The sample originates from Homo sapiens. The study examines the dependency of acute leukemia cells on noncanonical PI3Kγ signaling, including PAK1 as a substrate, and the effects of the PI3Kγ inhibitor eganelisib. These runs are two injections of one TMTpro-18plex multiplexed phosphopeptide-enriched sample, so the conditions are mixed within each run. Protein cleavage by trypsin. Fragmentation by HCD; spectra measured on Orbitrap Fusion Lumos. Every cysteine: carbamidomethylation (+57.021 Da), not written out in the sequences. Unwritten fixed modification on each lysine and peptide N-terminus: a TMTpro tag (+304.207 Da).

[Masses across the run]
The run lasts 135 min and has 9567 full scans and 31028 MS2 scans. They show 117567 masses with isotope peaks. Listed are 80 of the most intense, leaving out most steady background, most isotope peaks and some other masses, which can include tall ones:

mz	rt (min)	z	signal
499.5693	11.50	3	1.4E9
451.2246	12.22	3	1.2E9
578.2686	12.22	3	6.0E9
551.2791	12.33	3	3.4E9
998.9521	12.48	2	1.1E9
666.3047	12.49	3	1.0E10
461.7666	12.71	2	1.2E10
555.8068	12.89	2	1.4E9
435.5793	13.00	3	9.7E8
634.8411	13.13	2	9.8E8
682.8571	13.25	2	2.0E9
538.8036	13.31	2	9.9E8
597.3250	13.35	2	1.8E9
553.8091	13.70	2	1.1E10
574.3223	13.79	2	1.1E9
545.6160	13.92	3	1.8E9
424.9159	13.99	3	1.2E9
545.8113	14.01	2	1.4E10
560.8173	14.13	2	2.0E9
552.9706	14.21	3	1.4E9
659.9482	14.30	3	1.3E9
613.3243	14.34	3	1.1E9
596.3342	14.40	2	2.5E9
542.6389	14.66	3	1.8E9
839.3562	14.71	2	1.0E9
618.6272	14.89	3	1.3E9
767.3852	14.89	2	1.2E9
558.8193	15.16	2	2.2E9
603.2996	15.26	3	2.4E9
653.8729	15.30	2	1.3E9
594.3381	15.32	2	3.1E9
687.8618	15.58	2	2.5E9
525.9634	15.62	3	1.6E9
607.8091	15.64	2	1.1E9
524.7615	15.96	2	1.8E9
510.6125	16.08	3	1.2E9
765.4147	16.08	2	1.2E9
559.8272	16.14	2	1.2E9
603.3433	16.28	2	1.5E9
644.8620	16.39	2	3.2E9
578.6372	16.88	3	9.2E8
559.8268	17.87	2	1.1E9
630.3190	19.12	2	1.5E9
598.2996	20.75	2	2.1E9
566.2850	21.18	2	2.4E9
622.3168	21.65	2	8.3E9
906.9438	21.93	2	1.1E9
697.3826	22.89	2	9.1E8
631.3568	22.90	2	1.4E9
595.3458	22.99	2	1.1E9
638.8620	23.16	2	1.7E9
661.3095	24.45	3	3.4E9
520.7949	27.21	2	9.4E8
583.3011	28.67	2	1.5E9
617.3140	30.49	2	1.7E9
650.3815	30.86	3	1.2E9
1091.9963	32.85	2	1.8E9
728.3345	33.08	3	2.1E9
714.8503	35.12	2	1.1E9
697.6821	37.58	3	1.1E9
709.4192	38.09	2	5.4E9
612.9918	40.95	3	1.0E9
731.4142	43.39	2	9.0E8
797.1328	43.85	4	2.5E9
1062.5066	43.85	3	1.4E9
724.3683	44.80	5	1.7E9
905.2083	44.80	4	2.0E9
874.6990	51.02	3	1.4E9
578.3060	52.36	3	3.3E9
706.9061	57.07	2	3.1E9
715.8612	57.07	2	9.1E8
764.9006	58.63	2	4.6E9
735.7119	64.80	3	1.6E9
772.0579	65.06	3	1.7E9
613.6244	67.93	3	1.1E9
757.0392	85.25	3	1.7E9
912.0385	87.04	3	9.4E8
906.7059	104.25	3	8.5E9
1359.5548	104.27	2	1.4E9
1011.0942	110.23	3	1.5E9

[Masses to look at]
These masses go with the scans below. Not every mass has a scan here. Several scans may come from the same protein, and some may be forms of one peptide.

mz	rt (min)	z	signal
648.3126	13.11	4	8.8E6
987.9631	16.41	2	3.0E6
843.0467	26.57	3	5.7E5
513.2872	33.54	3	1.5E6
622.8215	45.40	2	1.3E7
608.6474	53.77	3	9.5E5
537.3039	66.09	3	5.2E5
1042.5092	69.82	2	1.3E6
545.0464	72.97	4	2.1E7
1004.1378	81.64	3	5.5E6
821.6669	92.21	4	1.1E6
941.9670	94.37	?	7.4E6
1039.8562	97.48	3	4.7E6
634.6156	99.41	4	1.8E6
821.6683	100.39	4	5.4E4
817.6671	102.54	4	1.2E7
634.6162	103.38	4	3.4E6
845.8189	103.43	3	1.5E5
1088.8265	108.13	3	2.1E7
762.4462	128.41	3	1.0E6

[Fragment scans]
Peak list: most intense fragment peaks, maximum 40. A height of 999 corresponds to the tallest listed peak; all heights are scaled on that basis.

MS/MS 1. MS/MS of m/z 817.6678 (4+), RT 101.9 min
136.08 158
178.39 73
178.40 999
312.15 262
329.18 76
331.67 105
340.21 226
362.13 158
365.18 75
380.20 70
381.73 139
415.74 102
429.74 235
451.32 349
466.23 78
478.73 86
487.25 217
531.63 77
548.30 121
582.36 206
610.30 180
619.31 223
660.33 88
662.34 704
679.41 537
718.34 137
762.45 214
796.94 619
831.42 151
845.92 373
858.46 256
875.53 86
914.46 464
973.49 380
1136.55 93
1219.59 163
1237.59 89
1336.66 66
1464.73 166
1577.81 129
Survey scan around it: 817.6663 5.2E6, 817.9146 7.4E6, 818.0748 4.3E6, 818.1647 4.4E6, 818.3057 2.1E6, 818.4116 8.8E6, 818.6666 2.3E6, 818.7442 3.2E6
Peaks accounted for: y1 +K = 451.32, y2 +M = 582.36, y3 +P = 679.41, y3^2+ = 340.21, y12^2+ = 845.92, b2 +NE = 548.30, b3 +N = 662.34, b5 +PV = 858.46, b6 +D = 973.49, b7 +Y = 1136.55, b8 +T = 1237.59, b9 +V = 1336.66, b10 +Q = 1464.73, b11 +I = 1577.81, y4-H3PO4 = 762.45, y4-H3PO4^2+ = 381.73, y5-H3PO4 = 875.53, y12-H3PO4^2+ = 796.94, b8-H2O = 1219.59, int(PVD) = 312.15, int(TVQ) = 329.18, imm Y = 136.08
Top candidate: NENPVDYTVQIPPSTTYAIT(+79.97)PMK, probability 98%
Source protein: Interleukin enhancer-binding factor 3 (ILF3, Q12906)

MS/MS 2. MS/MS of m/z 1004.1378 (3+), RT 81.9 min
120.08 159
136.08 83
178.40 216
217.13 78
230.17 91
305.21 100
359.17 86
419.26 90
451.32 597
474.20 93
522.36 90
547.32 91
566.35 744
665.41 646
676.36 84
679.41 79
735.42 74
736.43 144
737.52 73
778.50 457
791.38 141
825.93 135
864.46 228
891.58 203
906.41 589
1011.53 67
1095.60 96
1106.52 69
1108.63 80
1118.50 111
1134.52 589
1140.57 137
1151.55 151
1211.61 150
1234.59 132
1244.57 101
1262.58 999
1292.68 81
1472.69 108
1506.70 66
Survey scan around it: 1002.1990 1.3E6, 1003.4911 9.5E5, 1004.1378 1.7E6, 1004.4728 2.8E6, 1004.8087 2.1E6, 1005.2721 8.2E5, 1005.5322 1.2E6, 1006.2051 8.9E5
Peaks accounted for: y1 +K = 451.32, y2 +D = 566.35, y3 +V = 665.41, y4 +L = 778.50, y5 +L = 891.58, y7 +GC = 1108.63, b1 +N = 419.26, b2 +Q = 547.32, b3 +E = 676.36, b4 +D = 791.38, b5 +D = 906.41, b7 +VE = 1134.52, b8 +Q = 1262.58, b10 +PF = 1506.70, y9-H3PO4 = 1292.68, y12-H3PO4^2+ = 825.93, b8-H2O = 1244.57, a7 = 1106.52, a8 = 1234.59, int(PFN) = 359.17, int(PFND) = 474.20, imm F = 120.08, intact tag = 305.21
Top candidate: NQEDDVEQPFNDS(+79.97)GCLLVDK, probability 99%
Source protein: Claspin (CLSPN, Q9HAW4)

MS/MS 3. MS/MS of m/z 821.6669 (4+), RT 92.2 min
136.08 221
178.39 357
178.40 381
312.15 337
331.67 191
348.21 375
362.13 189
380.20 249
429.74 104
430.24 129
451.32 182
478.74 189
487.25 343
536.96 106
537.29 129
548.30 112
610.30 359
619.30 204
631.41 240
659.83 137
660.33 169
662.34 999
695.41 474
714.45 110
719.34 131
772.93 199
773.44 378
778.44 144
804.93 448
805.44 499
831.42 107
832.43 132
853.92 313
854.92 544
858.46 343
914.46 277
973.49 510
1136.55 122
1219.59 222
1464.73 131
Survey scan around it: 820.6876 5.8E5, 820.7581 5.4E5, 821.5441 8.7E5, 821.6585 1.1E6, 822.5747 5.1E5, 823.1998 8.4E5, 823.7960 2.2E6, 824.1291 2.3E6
Relative to scan 1, the neutral mass is about 16.00 Da heavier. The peaks in common include that scan's b2, b3, b5, b6, b7, b10 and y1. Moved by the same mass, divided by the ion's charge: that scan's y3 to 695.41, y3^2+ to 348.21, y12^2+ to 853.92.
Peaks accounted for: y1 +K = 451.32, y3 +PM(+15.99) = 695.41, y3^2+ = 348.21, y12^2+ = 853.92, b2 +NE = 548.30, b3 +N = 662.34, b5 +PV = 858.46, b6 +D = 973.49, b7 +Y = 1136.55, b10 +TVQ = 1464.73, y3-CH4SO = 631.41, y4-H3PO4 = 778.44, y12-H3PO4^2+ = 804.93, b8-H2O = 1219.59, int(PVD) = 312.15, imm Y = 136.08, y12-H3PO4^2+ M+1 = 805.44
Top candidate: NENPVDYTVQIPPSTTYAIT(+79.97)PM(+15.99)K, probability 80% or NENPVDYTVQIPPS(+79.97)TTYAITPM(+15.99)K, probability 5%
Positional isomers that this scan does not fully resolve.
Source protein: Interleukin enhancer-binding factor 3 (ILF3, Q12906)

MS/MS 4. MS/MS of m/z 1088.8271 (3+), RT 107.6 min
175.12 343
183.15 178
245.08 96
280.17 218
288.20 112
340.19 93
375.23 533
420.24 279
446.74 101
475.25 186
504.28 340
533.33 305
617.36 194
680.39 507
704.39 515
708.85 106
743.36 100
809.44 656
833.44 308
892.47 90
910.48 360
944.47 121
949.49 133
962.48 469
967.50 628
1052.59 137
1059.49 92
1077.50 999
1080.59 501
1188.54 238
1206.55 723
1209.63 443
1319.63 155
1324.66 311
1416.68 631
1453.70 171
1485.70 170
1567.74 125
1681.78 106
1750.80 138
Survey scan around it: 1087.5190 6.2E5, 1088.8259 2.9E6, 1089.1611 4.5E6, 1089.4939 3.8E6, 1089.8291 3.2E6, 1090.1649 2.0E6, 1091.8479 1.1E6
Peaks accounted for: y1 +R = 175.12, y2 +I = 288.20, y3 +S = 375.23, y4 +E = 504.28, y5 +L = 617.36, y6 +S = 704.39, y7 +E = 833.44, y8 +E = 962.48, y9 +D = 1077.50, y10 +E = 1206.55, y11 +L = 1319.63, y12 +P = 1416.68, y12^2+ = 708.85, b1 +D = 420.24, b2 +L = 533.33, b3 +F = 680.39, b4 +E = 809.44, b5 +T = 910.48, b6 +G = 967.50, b7 +L = 1080.59, b8 +E = 1209.63, b9 +D = 1324.66, b10 +E = 1453.70, b11 +N = 1567.74, b12 +N = 1681.78, y8-H2O = 944.47, y9-H2O = 1059.49, y10-H2O = 1188.54, y13-H3PO4 = 1485.70, y13-H3PO4^2+ = 743.36, b5-H2O = 892.47, b6-H2O = 949.49, b13-H3PO4 = 1750.80, a7 = 1052.59, int(ED) = 245.08, int(PLE) = 340.19
Top candidate: DLFETGLEDENNS(+79.97)PLEDEESLESIR, probability 99%
Source protein: Claspin (CLSPN, Q9HAW4)

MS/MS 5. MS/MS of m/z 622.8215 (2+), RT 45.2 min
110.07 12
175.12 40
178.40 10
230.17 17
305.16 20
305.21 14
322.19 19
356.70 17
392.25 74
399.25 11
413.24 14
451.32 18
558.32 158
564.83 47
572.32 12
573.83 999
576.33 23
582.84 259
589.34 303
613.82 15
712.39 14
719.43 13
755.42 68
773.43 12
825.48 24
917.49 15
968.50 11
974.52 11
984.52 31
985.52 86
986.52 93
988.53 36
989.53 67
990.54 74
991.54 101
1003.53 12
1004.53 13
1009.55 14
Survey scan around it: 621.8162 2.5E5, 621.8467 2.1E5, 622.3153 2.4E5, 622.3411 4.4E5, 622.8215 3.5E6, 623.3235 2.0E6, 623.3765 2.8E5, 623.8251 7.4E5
Peaks accounted for: y1 +R = 175.12, y2 +F = 322.19, y5 +PGL = 589.34, b1 +S = 392.25, y2-NH3 = 305.16, y5-NH3 = 572.32, y7-H3PO4 = 755.42, b3-H3PO4 = 558.32, b5-H3PO4 = 712.39, b6-H3PO4 = 825.48, prec-H3PO4^2+ = 573.83, prec-H2O^2+ = 613.82, intact tag = 305.21
Top candidate: SPS(+79.97)PGLFR, probability 95% or S(+79.97)PSPGLFR, probability 5%
Positional isomers that this scan does not fully resolve.
Source protein: Claspin (CLSPN, Q9HAW4)

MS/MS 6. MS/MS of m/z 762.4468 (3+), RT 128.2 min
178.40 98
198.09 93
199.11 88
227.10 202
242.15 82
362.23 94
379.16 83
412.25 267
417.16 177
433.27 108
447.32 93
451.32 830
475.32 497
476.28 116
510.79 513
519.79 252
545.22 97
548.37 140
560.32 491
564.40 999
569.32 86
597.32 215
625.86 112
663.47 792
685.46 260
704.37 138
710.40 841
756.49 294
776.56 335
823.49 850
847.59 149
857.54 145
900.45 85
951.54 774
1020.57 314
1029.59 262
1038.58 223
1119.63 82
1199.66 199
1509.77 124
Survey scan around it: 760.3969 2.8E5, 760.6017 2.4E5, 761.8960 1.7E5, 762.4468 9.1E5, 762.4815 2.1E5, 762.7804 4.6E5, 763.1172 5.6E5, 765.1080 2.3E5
Peaks accounted for: y1 +K = 451.32, y2 +I = 564.40, y3 +V = 663.47, y4 +I = 776.56, y5 +A = 847.59, b2 +YE = 597.32, b3 +I = 710.40, b4 +L = 823.49, b5 +Q = 951.54, b6 +S = 1038.58, b11 = 1509.77, b6-H2O = 1020.57, b7-H2O = 1119.63, a2 = 569.32, int(LQ) = 242.15, int(SVDD) = 417.16
Top candidate: YEILQSVDDAAIVIK, probability 99%
Source protein: Interleukin enhancer-binding factor 3 (ILF3, Q12906)

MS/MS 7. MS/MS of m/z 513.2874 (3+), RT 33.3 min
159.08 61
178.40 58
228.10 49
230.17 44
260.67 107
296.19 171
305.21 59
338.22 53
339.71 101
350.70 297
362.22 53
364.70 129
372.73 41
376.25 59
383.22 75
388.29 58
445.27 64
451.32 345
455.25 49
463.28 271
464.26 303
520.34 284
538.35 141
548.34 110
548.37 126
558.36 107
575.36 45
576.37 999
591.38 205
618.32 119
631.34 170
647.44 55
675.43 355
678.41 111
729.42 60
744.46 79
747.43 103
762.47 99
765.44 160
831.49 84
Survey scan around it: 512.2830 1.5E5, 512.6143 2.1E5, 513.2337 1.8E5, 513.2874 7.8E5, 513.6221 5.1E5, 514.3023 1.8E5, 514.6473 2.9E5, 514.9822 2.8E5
Peaks accounted for: y1 +K = 451.32, y2 +S(+79.97) = 618.32, b1 +A = 376.25, b2 +S = 463.28, b3 +L = 576.37, b4 +V = 675.43, b5 +S = 762.47, y2-H3PO4 = 520.34, y2-H3PO4^2+ = 260.67, y3-H3PO4 = 591.38, y3-H3PO4^2+ = 296.19, y4-H3PO4 = 678.41, y4-H3PO4^2+ = 339.71, y5-H3PO4 = 765.44, y5-H3PO4^2+ = 383.22, b2-H2O = 445.27, b3-H2O = 558.36, b5-H2O = 744.46, b6-H2O = 831.49, a3 = 548.37, a4 = 647.44, int(SA) = 159.08, intact tag = 305.21
Top candidate: ASLVSSAS(+79.97)K, probability 98%
Source protein: Claspin (CLSPN, Q9HAW4)

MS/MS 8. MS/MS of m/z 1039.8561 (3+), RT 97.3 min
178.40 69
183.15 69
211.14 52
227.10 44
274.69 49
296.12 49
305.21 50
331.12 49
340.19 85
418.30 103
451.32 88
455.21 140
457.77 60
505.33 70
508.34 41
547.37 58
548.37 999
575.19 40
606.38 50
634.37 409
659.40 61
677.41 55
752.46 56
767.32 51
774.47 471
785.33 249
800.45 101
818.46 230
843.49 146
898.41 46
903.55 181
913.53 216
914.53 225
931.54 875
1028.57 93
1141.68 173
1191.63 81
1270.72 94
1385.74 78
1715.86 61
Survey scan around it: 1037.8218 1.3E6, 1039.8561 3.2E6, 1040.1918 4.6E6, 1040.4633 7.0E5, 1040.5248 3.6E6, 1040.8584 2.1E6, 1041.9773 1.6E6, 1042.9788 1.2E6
Peaks accounted for: y1 +K = 451.32, y2 +P = 548.37, y2^2+ = 274.69, y3 +E = 677.41, y4 +P = 774.47, b1 +L = 418.30, b2 +S = 505.33, b3 +E = 634.37, b5 +PS = 818.46, b6 +L = 931.54, b8 +PI = 1141.68, b9 +E = 1270.72, b10 +D = 1385.74, b13 +SQD = 1715.86, y3-H2O = 659.40, y5-H3PO4 = 843.49, y6-H3PO4 = 914.53, y6-H3PO4^2+ = 457.77, y7-H3PO4 = 1028.57, y8-H3PO4 = 1191.63, b5-H2O = 800.45, b6-H2O = 913.53, a3 = 606.38, a6 = 903.55, int(LP-CO) = 183.15, int(LP) = 211.14, int(EP) = 227.10, int(DSQ) = 331.12, int(PIE) = 340.19, int(PIED) = 455.21, intact tag = 305.21
Top candidate: LSEPSLPIEDSQDLYNAS(+79.97)PEPK, probability 99%
Source protein: Claspin (CLSPN, Q9HAW4)

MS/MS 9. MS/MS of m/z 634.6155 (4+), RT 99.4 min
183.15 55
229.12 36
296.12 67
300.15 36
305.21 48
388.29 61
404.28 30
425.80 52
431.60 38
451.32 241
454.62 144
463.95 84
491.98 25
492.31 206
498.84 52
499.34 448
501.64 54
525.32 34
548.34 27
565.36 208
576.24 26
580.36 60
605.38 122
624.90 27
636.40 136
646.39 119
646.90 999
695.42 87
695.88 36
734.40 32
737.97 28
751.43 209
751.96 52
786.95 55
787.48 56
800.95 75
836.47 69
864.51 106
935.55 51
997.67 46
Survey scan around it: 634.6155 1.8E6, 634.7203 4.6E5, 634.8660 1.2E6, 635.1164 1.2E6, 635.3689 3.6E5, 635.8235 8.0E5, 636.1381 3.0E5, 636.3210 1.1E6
Peaks accounted for: y1 +K = 451.32, y2 +N = 565.36, y3 +A = 636.40, y4 +D = 751.43, y5 +L = 864.51, y6 +A = 935.55, b2^2+ +KL = 425.80, b3 +F = 997.67, b3^2+ = 499.34, b5^2+ +PD = 605.38, b6^2+ +T(+79.97) = 695.88, b8^2+ +PL = 800.95, b9^2+ +A = 836.47, y2-NH3 = 548.34, y4-NH3 = 734.40, b6-H3PO4^2+ = 646.90, b7-H3PO4^2+ = 695.42, b8-H3PO4^2+ = 751.96, b9-H3PO4^2+ = 787.48, int(LD) = 229.12, int(ALD) = 300.15, intact tag = 305.21
Top candidate: KLFPDT(+79.97)PLALDANK, probability 99%
Source protein: Interleukin enhancer-binding factor 3 (ILF3, Q12906)

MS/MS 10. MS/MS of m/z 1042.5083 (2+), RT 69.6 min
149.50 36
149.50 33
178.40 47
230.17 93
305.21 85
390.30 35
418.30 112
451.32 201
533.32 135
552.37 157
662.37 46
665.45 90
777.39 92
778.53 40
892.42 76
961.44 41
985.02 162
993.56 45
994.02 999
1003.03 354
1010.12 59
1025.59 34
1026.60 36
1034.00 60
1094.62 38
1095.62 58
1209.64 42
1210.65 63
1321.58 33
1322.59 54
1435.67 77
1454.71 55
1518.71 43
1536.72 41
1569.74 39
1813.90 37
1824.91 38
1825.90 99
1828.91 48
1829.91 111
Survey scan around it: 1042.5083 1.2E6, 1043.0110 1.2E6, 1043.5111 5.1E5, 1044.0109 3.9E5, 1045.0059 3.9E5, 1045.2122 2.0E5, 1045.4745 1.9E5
Peaks accounted for: y1 +K = 451.32, y2 +T = 552.37, y3 +L = 665.45, y4 +L = 778.53, y6 +CS = 1025.59, b1 +L = 418.30, b2 +D = 533.32, b3 +E = 662.37, b4 +D = 777.39, b5 +D = 892.42, y7-H3PO4 = 1094.62, y8-H3PO4 = 1209.64, b6-H3PO4 = 961.44, b9-H3PO4 = 1321.58, a1 = 390.30, prec-NH3^2+ = 1034.00, intact tag = 305.21, y6 M+1 = 1026.60, y8-H3PO4 M+1 = 1210.65, b9-H3PO4 M+1 = 1322.59
Top candidate: LDEDDS(+79.97)CSLLTK, probability 95%
Source protein: Claspin (CLSPN, Q9HAW4)

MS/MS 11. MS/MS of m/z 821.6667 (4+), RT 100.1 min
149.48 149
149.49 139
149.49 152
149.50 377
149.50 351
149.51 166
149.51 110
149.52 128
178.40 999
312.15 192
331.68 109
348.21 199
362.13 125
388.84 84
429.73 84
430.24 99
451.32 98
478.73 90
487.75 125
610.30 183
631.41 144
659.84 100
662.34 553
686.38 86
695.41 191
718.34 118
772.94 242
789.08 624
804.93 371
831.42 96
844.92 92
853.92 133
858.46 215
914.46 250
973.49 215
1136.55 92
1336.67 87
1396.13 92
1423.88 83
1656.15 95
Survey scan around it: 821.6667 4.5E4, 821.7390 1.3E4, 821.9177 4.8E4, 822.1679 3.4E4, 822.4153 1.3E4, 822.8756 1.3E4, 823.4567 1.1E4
Compared with scan 1, the neutral mass is about 16.00 Da heavier. The peaks in common include scan 1's b3, b5, b6, b7, b9 and y1. Shifted by that mass, divided by the ion's charge: scan 1's y3 to 695.41, y3^2+ to 348.21, y12^2+ to 853.92.
Peaks accounted for: y1 +K = 451.32, y3 +PM(+15.99) = 695.41, y3^2+ = 348.21, y12^2+ = 853.92, b3 +NEN = 662.34, b5 +PV = 858.46, b6 +D = 973.49, b7 +Y = 1136.55, b9 +TV = 1336.67, y3-CH4SO = 631.41, y12-H3PO4^2+ = 804.93, y12-H2O^2+ = 844.92, int(PVD) = 312.15
Top candidate: NENPVDYTVQIPPSTTYAIT(+79.97)PM(+15.99)K, probability 60% or NENPVDYTVQIPPS(+79.97)TTYAITPM(+15.99)K, probability 15% or NENPVDYTVQIPPSTT(+79.97)YAITPM(+15.99)K, probability 5% or NENPVDYTVQIPPST(+79.97)TYAITPM(+15.99)K, probability 5%
Positional isomers that this scan does not fully resolve.
Source protein: Interleukin enhancer-binding factor 3 (ILF3, Q12906)

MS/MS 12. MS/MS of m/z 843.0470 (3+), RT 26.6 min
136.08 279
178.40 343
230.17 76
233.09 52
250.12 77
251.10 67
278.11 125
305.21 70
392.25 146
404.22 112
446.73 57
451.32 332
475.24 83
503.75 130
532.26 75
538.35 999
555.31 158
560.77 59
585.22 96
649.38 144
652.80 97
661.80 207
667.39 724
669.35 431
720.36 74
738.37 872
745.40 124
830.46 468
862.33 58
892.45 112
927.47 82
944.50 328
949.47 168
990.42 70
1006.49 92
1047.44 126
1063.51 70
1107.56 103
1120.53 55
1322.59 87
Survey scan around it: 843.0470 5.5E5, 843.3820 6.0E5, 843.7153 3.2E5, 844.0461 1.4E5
Peaks accounted for: y1 +K = 451.32, y2 +S = 538.35, y3 +E = 667.39, y4 +Y = 830.46, y5 +N = 944.50, y6 +Y = 1107.56, b1 +S = 392.25, b2 +Y = 555.31, b3 +N = 669.35, b6 +S(+79.97)PG = 990.42, b7 +G = 1047.44, y3-H2O = 649.38, y5-NH3 = 927.47, b4-H3PO4 = 738.37, b6-H3PO4 = 892.45, b7-H3PO4 = 949.47, b8-H3PO4 = 1006.49, b9-H3PO4 = 1063.51, b10-H3PO4 = 1120.53, b12-H3PO4 = 1322.59, int(YN-CO) = 250.12, int(YN) = 278.11, imm Y = 136.08, intact tag = 305.21
Top candidate: SYNS(+79.97)PGGGGGSDYNYESK, probability 99%
Source protein: Interleukin enhancer-binding factor 3 (ILF3, Q12906)

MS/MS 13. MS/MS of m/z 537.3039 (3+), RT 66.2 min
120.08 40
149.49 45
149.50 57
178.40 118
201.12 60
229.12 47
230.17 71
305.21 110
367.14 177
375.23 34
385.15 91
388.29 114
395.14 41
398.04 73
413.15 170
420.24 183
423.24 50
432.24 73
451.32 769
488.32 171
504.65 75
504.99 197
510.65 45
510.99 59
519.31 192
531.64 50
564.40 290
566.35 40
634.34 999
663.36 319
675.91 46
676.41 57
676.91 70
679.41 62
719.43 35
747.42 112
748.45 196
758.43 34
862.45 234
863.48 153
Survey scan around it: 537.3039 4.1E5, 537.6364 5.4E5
Peaks accounted for: y1 +K = 451.32, y2 +D = 566.35, y4 +LS(-18.01) = 748.45, y5 +D = 863.48, y5^2+ = 432.24, b1 +D = 420.24, b2 +V = 519.31, b3 +D = 634.34, b4 +L = 747.42, b5 +D = 862.45, y5-H2O^2+ = 423.24, a4 = 719.43, int(DL-CO) = 201.12, int(DL) = 229.12, intact tag = 305.21
Top candidate: DVDLDLS(-18.01)DK, probability 85%
Source protein: Centrosomal P4.1-associated protein (CPAP, Q9HC77)

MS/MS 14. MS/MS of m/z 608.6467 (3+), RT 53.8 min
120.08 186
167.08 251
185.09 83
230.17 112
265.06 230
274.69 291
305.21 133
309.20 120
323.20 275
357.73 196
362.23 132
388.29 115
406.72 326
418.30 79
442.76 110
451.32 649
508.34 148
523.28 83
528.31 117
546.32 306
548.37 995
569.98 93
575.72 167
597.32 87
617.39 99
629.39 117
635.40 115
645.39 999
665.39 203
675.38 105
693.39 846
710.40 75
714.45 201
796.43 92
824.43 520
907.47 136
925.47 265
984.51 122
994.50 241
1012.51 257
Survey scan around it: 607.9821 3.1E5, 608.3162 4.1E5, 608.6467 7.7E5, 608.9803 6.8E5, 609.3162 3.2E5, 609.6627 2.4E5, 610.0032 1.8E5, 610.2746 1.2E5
Peaks accounted for: y1 +K = 451.32, y2 +P = 548.37, y2^2+ = 274.69, y4^2+ +PS(+79.97) = 406.72, b1 +G = 362.23, b3 +PS = 546.32, b4 +F = 693.39, b5 +M = 824.43, b6 +T = 925.47, b7 +S = 1012.51, y3-H3PO4 = 617.39, y3-H3PO4^2+ = 309.20, y4-H3PO4 = 714.45, y4-H3PO4^2+ = 357.73, b3-H2O = 528.31, b4-H2O = 675.38, b6-H2O = 907.47, b7-H2O = 994.50, a4 = 665.39, a5 = 796.43, a7 = 984.51, int(PS-H2O) = 167.08, int(PS) = 185.09, int(PS(+79.97)) = 265.06, imm F = 120.08, intact tag = 305.21
Top candidate: GPSFMTSPS(+79.97)PK, probability 99%
Source protein: Claspin (CLSPN, Q9HAW4)

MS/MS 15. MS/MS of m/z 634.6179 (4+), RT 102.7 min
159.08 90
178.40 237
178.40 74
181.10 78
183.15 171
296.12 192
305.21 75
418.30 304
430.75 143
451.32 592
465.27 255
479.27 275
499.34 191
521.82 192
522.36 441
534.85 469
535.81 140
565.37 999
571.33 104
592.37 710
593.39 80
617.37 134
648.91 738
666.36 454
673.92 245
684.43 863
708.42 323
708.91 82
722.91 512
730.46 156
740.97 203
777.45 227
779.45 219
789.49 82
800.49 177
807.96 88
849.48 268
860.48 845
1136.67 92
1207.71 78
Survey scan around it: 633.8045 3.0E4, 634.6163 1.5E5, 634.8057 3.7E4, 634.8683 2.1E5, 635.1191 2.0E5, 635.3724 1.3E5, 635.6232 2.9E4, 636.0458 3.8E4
Peaks accounted for: y1 +K = 451.32, y3^2+ +NK = 499.34, y4^2+ +A = 534.85, y5^2+ +D = 592.37, y6^2+ +L = 648.91, y7^2+ +A = 684.43, y8^2+ +L = 740.97, y9^2+ +P = 789.49, b1 +L = 418.30, b2 +F = 565.37, b4 +PD = 777.45, b5-H3PO4 = 860.48, intact tag = 305.21
Top candidate: LFPDT(+79.97)PLALDANKK, probability 99%
Source protein: Interleukin enhancer-binding factor 3 (ILF3, Q12906)

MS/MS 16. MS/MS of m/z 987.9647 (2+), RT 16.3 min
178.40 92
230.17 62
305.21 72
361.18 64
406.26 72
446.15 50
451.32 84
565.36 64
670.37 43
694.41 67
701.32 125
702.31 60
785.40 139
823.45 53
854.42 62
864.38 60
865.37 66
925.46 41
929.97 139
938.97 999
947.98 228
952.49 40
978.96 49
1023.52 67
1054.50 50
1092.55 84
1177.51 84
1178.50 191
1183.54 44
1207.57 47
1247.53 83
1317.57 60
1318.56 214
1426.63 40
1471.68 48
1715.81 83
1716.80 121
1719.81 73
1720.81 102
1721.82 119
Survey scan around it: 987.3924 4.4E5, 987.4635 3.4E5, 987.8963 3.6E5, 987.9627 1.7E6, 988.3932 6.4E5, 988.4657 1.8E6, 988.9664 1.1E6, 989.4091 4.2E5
Peaks accounted for: y1 +K = 451.32, y2 +N = 565.36, y3 +E = 694.41, y4 +E = 823.45, y5 +E = 952.49, y6 +A = 1023.52, b1 +T = 406.26, b3 +TY = 670.37, b4 +D = 785.40, y7-H3PO4 = 1092.55, y8-H3PO4 = 1207.57, y10-H3PO4 = 1471.68, b5-H3PO4 = 854.42, b6-H3PO4 = 925.46, b7-H3PO4 = 1054.50, b8-H3PO4 = 1183.54, b10-H3PO4 = 1426.63, prec-H3PO4^2+ = 938.97, prec-H2O^2+ = 978.96, intact tag = 305.21
Top candidate: TTYDS(+79.97)AEEENK, probability 99%
Source protein: Claspin (CLSPN, Q9HAW4)

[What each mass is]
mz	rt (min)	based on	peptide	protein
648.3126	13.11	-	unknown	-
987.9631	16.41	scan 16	TTYDS(+79.97)AEEENK	CLSPN
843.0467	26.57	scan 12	SYNS(+79.97)PGGGGGSDYNYESK	ILF3
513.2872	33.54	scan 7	ASLVSSAS(+79.97)K	CLSPN
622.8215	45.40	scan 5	SPS(+79.97)PGLFR (site uncertain)	CLSPN
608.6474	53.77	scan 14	GPSFMTSPS(+79.97)PK	CLSPN
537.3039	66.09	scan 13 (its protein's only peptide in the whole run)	DVDLDLS(-18.01)DK	CPAP (rests on one peptide)
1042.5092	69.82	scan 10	LDEDDS(+79.97)CSLLTK	CLSPN
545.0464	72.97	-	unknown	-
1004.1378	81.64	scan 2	NQEDDVEQPFNDS(+79.97)GCLLVDK	CLSPN
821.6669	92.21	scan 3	NENPVDYTVQIPPSTTYAIT(+79.97)PM(+15.99)K (site uncertain)	ILF3
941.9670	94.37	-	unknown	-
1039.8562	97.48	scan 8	LSEPSLPIEDSQDLYNAS(+79.97)PEPK	CLSPN
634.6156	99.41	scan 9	KLFPDT(+79.97)PLALDANK	ILF3
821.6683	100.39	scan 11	NENPVDYTVQIPPSTTYAIT(+79.97)PM(+15.99)K (site uncertain)	ILF3
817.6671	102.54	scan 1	NENPVDYTVQIPPSTTYAIT(+79.97)PMK	ILF3
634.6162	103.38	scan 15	LFPDT(+79.97)PLALDANKK	ILF3
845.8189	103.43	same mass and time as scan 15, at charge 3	LFPDT(+79.97)PLALDANKK	ILF3
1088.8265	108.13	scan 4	DLFETGLEDENNS(+79.97)PLEDEESLESIR	CLSPN
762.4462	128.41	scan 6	YEILQSVDDAAIVIK	ILF3

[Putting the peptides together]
- Scans 1, 3, 6, 9, 11, 12 and 15: 5 peptides of Interleukin enhancer-binding factor 3 (ILF3, Q12906). These scans cover residues 144-158, 349-371, 587-601 and 789-806 of its 894 residues.
- Scans 2, 4, 5, 7, 8, 10, 14 and 16: 8 peptides of Claspin (CLSPN, Q9HAW4). These scans cover residues 79-89, 193-237, 757-768, 808-824, 829-850 and 1308-1318 of its 1339 residues.